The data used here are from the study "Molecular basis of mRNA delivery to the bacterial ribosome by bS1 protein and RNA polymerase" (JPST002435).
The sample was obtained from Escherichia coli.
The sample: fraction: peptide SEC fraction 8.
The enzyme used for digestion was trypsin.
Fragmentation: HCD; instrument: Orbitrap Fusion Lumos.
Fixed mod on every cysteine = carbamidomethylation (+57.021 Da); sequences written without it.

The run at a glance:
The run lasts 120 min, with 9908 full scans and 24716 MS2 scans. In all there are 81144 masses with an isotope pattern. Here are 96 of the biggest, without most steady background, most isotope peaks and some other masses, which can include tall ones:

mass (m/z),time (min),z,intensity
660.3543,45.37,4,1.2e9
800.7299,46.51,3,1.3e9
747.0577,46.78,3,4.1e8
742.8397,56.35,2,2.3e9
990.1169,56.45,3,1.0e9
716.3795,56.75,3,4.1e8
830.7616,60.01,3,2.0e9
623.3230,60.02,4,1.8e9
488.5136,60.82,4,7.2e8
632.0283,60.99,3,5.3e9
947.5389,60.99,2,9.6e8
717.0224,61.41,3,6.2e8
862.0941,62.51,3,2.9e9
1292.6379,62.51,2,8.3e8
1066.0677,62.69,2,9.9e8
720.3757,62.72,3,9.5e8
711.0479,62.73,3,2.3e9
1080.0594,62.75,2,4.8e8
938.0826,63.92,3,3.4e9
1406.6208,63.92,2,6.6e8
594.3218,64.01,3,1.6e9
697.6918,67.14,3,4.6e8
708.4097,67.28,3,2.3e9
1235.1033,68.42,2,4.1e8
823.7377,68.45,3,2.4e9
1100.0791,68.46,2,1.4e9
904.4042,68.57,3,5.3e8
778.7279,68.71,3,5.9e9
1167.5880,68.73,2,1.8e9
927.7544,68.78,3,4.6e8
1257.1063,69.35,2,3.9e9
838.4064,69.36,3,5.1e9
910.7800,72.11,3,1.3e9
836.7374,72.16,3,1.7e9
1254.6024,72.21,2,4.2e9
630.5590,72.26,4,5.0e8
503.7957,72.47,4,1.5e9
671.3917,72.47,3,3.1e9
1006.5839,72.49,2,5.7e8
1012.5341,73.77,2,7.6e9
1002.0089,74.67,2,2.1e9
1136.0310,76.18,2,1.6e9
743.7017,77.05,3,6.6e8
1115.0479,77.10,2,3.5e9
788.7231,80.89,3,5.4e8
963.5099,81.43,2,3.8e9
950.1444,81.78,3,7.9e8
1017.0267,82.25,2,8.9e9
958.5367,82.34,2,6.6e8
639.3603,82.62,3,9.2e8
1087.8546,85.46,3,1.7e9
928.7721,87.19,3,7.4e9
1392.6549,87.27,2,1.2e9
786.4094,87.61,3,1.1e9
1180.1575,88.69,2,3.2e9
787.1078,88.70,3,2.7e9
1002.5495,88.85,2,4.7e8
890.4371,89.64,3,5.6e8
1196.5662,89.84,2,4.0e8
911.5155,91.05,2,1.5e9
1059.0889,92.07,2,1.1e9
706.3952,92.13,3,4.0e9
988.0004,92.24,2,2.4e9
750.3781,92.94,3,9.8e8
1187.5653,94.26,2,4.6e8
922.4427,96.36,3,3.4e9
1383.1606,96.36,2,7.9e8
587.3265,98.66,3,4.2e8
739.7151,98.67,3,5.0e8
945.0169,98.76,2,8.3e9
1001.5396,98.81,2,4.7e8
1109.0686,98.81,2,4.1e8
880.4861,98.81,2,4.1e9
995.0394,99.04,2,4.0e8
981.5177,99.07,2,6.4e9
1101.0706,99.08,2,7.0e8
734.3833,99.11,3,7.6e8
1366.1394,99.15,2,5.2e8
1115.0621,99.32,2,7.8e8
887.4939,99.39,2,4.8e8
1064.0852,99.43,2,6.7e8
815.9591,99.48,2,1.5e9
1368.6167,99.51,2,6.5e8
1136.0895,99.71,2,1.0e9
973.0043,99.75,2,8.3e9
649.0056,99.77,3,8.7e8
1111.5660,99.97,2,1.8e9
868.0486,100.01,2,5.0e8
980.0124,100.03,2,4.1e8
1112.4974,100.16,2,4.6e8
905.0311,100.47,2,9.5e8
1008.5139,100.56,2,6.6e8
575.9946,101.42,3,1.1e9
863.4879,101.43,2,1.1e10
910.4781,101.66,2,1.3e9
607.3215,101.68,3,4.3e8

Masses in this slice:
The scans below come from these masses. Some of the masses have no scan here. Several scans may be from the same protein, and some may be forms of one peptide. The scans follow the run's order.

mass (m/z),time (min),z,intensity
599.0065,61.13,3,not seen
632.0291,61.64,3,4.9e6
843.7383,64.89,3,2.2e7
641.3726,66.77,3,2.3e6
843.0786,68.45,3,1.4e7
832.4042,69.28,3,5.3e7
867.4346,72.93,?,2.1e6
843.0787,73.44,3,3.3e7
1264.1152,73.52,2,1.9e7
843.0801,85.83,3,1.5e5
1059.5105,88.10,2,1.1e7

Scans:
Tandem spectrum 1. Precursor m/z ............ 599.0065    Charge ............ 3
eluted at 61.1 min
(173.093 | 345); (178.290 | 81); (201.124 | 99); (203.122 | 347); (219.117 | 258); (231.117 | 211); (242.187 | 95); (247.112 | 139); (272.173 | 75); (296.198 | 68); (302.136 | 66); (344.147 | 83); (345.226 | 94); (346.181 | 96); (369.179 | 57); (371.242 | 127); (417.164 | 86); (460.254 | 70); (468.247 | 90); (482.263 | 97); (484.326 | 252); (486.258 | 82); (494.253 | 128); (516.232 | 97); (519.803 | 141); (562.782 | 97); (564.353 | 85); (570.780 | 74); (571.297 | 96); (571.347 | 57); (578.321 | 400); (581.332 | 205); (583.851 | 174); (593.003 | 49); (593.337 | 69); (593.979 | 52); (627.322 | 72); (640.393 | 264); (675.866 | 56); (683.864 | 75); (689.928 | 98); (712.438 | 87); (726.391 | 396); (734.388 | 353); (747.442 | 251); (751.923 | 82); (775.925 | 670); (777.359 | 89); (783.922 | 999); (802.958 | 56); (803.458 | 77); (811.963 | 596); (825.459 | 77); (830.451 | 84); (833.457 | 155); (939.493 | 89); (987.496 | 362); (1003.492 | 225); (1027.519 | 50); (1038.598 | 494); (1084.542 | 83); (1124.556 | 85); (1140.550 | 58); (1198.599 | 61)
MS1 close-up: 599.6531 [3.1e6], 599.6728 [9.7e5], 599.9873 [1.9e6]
Sequences that fit: {"TAEDVLKPGTADILVPR": "confident"}
Source protein: DNA-directed RNA polymerase subunit beta' (rpoC, P0A8T8)
Ions assigned: 173.093: b2; 272.173: y2; 302.136: b3; 344.147: internal-EDV; 371.242: y3; 417.164: b4; 484.326: y4; 516.232: b5; 519.803: y10++; 583.851: y11++; 593.003: prec-H2O+++; 593.337: prec-H2O+++ M+1; 640.393: y12++; 689.928: y13++; 712.438: y6; 747.442: y14++; 802.958: y15-H2O++; 803.458: y15-H2O++ M+1; 811.963: y15++; 1038.598: y10; 1198.599: b12

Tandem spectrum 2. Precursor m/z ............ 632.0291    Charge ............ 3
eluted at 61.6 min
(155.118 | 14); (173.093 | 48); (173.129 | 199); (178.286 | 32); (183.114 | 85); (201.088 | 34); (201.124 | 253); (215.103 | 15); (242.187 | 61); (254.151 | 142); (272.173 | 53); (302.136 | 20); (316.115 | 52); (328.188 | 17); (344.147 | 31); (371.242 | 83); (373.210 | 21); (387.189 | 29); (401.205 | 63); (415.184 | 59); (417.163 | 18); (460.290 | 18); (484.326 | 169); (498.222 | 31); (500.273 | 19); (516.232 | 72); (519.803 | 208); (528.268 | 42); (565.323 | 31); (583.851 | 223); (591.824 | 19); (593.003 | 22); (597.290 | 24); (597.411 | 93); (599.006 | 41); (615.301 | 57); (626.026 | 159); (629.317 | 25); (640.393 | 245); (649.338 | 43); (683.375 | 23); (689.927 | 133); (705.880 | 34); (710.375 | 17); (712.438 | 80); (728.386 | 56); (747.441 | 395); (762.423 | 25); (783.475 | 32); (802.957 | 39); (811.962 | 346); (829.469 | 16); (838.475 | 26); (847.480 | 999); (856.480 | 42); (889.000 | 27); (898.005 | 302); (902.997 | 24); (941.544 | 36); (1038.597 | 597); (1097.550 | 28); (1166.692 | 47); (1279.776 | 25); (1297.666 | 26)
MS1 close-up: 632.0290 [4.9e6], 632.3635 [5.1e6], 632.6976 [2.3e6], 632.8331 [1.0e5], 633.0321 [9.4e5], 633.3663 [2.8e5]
Relative to scan 1, the neutral mass is about 99.07 Da heavier. Recurring here: scan 1's y4, y6, y10, y10++, y11++, y12++, y13++ and y14++. Moved by the same mass: scan 1's b3 to 401.205 (b4 here), b4 to 516.232 (b5 here), b5 to 615.301 (b6 here), b12 to 1297.666 (b13 here).
Sequences that fit: {"VTAEDVLKPGTADILVPR": "confident"}
Source protein: DNA-directed RNA polymerase subunit beta' (rpoC, P0A8T8)
Ions assigned: 173.093: internal-TA; 173.129: a2; 183.114: b2-H2O; 201.088: internal-AE; 201.124: b2; 215.103: internal-DV; 242.187: internal-LK; 254.151: b3-H2O; 272.173: y2; 302.136: internal-TAE; 316.115: internal-AED; 328.188: internal-DVL; 344.147: internal-EDV; 371.242: y3; 373.210: a4; 401.205: b4; 415.184: internal-AEDV; 417.163: internal-TAED; 484.326: y4; 498.222: b5-H2O; 516.232: b5; 519.803: y10++; 565.323: y16+++; 583.851: y11++; 591.824: b12++; 597.290: b6-H2O; 597.411: y5; 599.006: y17+++; 615.301: b6; 626.026: prec-H2O+++; 640.393: y12++; 649.338: b13++; 689.927: y13++; 705.880: b14++; 710.375: b7-H2O; 712.438: y6; 728.386: b7; 747.441: y14++; 762.423: b15++; 783.475: y7; 802.957: b16-H2O++; 811.962: b16++; 838.475: b8-H2O; 847.480: y16++; 856.480: b8; 889.000: y17-H2O++; 898.005: y17++; 941.544: y9; 1038.597: y10; 1166.692: y11; 1279.776: y12; 1297.666: b13

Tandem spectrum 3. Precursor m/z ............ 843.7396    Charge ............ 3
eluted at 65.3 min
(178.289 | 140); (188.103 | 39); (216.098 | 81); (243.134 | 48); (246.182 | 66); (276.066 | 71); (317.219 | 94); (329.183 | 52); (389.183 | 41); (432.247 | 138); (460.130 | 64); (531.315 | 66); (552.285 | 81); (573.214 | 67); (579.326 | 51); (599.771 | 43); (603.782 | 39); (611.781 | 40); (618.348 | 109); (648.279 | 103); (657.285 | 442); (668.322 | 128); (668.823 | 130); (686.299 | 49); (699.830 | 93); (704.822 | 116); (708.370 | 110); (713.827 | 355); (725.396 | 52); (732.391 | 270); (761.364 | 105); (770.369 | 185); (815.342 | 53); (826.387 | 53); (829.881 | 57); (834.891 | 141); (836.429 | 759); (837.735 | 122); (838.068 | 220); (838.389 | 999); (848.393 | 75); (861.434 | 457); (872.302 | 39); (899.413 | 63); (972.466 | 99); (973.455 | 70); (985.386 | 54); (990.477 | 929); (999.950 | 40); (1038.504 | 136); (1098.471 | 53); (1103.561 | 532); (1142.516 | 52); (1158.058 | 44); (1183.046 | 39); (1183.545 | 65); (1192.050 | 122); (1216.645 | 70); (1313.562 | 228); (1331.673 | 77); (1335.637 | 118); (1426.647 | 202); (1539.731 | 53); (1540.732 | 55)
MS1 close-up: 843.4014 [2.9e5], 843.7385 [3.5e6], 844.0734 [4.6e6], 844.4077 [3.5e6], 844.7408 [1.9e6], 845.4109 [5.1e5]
Sequences that fit: {"NTLLHEQW[+15.9949]CDLLEENSVDAVK": "fairly confident"}
Source protein: DNA-directed RNA polymerase subunit beta' (rpoC, P0A8T8)
Ions assigned: 188.103: a2; 216.098: b2; 243.134: internal-LE; 246.182: y2; 276.066: internal-CD; 317.219: y3; 329.183: b3; 432.247: y4; 531.315: y5; 552.285: y10++; 579.326: b5; 599.771: b9++; 618.348: y6; 648.279: b10-H2O++; 657.285: b10++; 704.822: b11-H2O++; 708.370: b6; 713.827: b11++; 732.391: y7; 761.364: b12-H2O++; 770.369: b12++; 834.891: b13++; 836.429: b7; 837.735: prec-H2O+++; 838.068: prec-NH3+++; 838.389: y14-H2O++; 861.434: y8; 899.413: b14++; 972.466: y9-H2O; 973.455: y9-NH3; 990.477: y9; 999.950: b16++; 1038.504: b8; 1103.561: y10; 1142.516: b19++; 1183.046: b20-H2O++; 1183.545: b20-NH3++; 1192.050: b20++; 1216.645: y11; 1313.562: b10; 1331.673: y12; 1426.647: b11; 1539.731: b12; 1540.732: b12 M+1

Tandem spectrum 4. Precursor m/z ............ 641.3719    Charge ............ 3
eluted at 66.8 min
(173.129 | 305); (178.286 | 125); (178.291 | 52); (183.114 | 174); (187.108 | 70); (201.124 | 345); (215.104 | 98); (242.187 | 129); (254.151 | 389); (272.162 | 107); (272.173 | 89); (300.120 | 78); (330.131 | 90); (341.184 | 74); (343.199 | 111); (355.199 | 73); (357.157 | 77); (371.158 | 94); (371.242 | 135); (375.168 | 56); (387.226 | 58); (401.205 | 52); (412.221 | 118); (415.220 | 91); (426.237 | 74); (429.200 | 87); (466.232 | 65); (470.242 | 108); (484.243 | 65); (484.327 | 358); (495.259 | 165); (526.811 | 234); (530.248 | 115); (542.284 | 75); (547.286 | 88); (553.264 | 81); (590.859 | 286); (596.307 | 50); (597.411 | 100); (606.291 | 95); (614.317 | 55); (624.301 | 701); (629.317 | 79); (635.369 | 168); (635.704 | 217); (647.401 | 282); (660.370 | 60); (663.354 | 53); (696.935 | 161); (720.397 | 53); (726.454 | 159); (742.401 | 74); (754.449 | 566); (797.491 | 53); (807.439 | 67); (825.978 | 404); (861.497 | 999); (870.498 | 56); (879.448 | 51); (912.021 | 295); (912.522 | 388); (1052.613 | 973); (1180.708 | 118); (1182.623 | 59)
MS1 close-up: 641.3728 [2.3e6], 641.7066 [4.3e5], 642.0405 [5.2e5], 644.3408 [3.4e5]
Sequences that fit: no peptide assigned

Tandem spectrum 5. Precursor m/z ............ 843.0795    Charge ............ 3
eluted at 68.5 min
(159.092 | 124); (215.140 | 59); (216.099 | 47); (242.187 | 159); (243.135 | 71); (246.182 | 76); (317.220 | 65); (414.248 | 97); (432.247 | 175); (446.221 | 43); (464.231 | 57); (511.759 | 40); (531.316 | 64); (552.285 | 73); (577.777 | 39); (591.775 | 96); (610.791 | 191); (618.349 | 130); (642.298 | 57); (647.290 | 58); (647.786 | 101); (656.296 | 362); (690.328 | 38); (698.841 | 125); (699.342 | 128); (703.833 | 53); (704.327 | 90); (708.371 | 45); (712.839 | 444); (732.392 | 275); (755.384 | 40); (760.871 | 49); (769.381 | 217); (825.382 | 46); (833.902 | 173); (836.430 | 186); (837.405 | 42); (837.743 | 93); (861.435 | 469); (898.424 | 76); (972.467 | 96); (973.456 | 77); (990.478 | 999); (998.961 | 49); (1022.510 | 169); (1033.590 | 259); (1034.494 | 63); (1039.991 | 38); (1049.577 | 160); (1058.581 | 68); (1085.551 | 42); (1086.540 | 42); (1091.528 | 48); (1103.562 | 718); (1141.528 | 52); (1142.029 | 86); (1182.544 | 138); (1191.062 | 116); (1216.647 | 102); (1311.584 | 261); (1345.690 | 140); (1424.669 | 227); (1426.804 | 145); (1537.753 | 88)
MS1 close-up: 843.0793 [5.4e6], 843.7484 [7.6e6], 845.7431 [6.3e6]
Sequences that fit: unassigned

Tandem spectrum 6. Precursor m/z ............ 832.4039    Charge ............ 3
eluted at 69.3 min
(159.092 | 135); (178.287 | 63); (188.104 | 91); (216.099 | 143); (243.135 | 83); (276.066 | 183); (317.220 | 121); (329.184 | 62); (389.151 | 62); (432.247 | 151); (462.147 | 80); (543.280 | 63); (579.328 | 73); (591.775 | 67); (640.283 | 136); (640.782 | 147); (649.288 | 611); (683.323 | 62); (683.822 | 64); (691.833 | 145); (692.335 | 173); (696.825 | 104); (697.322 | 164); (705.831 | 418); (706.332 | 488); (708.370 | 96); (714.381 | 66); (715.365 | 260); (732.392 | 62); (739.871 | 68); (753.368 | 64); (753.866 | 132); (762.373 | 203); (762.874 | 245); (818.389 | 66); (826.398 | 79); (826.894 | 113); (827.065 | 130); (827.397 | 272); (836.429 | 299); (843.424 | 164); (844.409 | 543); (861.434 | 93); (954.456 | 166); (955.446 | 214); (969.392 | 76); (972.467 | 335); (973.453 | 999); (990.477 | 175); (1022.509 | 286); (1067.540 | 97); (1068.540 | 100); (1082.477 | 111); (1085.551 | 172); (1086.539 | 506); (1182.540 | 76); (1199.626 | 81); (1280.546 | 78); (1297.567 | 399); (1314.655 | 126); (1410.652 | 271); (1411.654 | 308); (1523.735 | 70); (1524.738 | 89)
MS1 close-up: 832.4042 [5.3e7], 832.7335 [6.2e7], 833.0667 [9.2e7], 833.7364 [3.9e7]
Compared with scan 3, this peptide measures about 34.01 Da lighter. Recurring here: scan 3's b2, b3, b5, b6, b7, y3, y4 and y7.
Sequences that fit: {"NTLLHEQWCDLLEE[-18.0106]NSVDAVK": "tentative", "NTLLHEQWCDLLE[-18.0106]ENSVDAVK": "doubtful"}
Positional isomers that this scan does not fully resolve.
Source protein: DNA-directed RNA polymerase subunit beta' (rpoC, P0A8T8)
Ions assigned for the first candidate: 159.092: imm. W; 188.104: a2; 216.099: b2; 243.135: internal-LE; 276.066: internal-CD; 317.220: y3; 329.184: b3; 389.151: internal-CDL; 432.247: y4; 462.147: internal-WCD; 543.280: y10++; 579.328: b5; 591.775: b9++; 640.283: b10-H2O++; 640.782: b10-H2O++ M+1; 649.288: b10++; 696.825: b11-H2O++; 697.322: b11-NH3++; 705.831: b11++; 706.332: b11++ M+1; 708.370: b6; 714.381: y7-H2O; 715.365: y7-NH3; 732.392: y7; 753.368: b12-H2O++; 753.866: b12-NH3++; 762.373: b12++; 762.874: b12++ M+1; 826.398: prec-H2O+++; 826.894: b13++; 836.429: b7; 843.424: y8; 954.456: y9-H2O; 955.446: y9-NH3; 972.467: y9; 1022.509: b8; 1067.540: y10-H2O; 1068.540: y10-H2O M+1; 1085.551: y10; 1182.540: b9; 1280.546: b10-NH3; 1297.567: b10; 1410.652: b11; 1411.654: b11 M+1; 1523.735: b12; 1524.738: b12 M+1

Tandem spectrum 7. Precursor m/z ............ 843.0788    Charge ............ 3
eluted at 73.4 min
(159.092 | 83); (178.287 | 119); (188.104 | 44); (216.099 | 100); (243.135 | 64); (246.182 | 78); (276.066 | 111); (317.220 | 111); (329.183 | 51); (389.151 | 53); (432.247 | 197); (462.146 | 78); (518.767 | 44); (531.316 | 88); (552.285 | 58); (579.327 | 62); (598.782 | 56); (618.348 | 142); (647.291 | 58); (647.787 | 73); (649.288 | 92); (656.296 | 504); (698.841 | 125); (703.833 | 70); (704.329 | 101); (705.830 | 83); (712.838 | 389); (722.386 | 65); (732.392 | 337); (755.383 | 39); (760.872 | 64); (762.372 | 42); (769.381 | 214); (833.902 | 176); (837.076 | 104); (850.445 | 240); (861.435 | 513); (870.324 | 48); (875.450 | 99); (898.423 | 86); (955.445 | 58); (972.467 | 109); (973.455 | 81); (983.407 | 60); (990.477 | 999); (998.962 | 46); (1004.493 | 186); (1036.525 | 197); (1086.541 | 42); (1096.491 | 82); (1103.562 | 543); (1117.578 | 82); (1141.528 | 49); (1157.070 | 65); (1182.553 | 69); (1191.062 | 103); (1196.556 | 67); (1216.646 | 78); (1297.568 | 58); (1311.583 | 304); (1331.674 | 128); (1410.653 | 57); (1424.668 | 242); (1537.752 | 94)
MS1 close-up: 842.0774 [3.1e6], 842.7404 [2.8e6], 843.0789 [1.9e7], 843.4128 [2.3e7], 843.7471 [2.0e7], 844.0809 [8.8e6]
Against scan 3, the neutral mass is about 1.98 Da lighter. Recurring here: that scan's y6, y7, y8, y9, y10, y10++, y11 and y12. Shifted by that mass, divided by the ion's charge: that scan's b8 to 1036.525, b9++ to 598.782, b10 to 1311.583, b10++ to 656.296, b11 to 1424.668.
Sequences that fit: {"NTLLHE[+14.0157]QWCDLLEENSVDAVK": "fairly confident"}
Source protein: DNA-directed RNA polymerase subunit beta' (rpoC, P0A8T8)
Ions assigned: 159.092: imm. W; 188.104: a2; 216.099: b2; 243.135: internal-LE; 246.182: y2; 276.066: internal-CD; 317.220: y3; 329.183: b3; 389.151: internal-CDL; 432.247: y4; 462.146: internal-WCD; 518.767: b8++; 531.316: y5; 552.285: y10++; 579.327: b5; 598.782: b9++; 618.348: y6; 647.291: b10-H2O++; 647.787: b10-NH3++; 656.296: b10++; 703.833: b11-H2O++; 704.329: b11-NH3++; 712.838: b11++; 722.386: b6; 732.392: y7; 760.872: b12-NH3++; 769.381: b12++; 833.902: b13++; 837.076: prec-H2O+++; 850.445: b7; 861.435: y8; 898.423: b14++; 955.445: b15++; 972.467: y9-H2O; 973.455: y9-NH3; 990.477: y9; 998.962: b16++; 1036.525: b8; 1086.541: y10-NH3; 1103.562: y10; 1141.528: b19++; 1182.553: b20-NH3++; 1191.062: b20++; 1196.556: b9; 1216.646: y11; 1311.583: b10; 1331.674: y12; 1424.668: b11; 1537.752: b12

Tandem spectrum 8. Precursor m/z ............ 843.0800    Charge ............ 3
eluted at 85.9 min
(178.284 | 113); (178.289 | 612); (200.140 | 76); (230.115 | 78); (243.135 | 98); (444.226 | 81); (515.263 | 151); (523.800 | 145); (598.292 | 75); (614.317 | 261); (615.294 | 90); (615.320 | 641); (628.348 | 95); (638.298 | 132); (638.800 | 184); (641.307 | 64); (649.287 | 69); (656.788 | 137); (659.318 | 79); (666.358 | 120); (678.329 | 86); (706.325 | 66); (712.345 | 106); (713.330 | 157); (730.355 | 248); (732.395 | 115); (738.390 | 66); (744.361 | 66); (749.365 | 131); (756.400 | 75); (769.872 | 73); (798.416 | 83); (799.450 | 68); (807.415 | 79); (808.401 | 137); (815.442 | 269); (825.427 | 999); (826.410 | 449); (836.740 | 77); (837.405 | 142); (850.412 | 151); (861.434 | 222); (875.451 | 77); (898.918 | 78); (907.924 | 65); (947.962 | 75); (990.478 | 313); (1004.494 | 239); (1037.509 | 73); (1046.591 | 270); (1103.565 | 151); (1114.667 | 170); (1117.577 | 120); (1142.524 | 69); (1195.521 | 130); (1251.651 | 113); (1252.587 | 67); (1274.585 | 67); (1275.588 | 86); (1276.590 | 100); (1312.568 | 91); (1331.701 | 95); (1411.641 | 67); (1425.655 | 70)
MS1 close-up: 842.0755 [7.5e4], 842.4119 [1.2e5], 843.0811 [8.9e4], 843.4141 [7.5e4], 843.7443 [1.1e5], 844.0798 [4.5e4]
Sequences that fit: {"NTLLHEQWCDLLE[+14.0157]ENSVDAVK": "doubtful", "NTLLHEQWCDLLEE[+14.0157]NSVDAVK": "doubtful"}
Positional isomers that this scan does not fully resolve.
Source protein: DNA-directed RNA polymerase subunit beta' (rpoC, P0A8T8), if the peptide is right
Ions assigned for the first candidate: 649.287: b10++; 732.395: y7; 744.361: y13-H2O++; 837.405: prec-NH3+++; 861.434: y8; 1004.494: y9; 1117.577: y10

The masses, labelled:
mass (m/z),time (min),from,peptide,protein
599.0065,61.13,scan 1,TAEDVLKPGTADILVPR,rpoC
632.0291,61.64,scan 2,VTAEDVLKPGTADILVPR,rpoC
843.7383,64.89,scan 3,NTLLHEQW[+15.9949]CDLLEENSVDAVK,rpoC
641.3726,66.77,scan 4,unknown,-
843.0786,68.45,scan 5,unknown,-
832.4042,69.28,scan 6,NTLLHEQWCDLLEE[-18.0106]NSVDAVK (site uncertain),rpoC
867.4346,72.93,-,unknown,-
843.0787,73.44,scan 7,NTLLHE[+14.0157]QWCDLLEENSVDAVK,rpoC
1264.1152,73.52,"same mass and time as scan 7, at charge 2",NTLLHE[+14.0157]QWCDLLEENSVDAVK,rpoC
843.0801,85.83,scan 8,NTLLHEQWCDLLE[+14.0157]ENSVDAVK (only a guess),"rpoC, if the peptide is right"
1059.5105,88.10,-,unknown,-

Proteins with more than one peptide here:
- Scans 1, 2, 3, 6 and 7: 3 peptides of DNA-directed RNA polymerase subunit beta' (rpoC, P0A8T8). These scans cover residues 843-881 of its 1407 residues. Scan 8 may belong here too.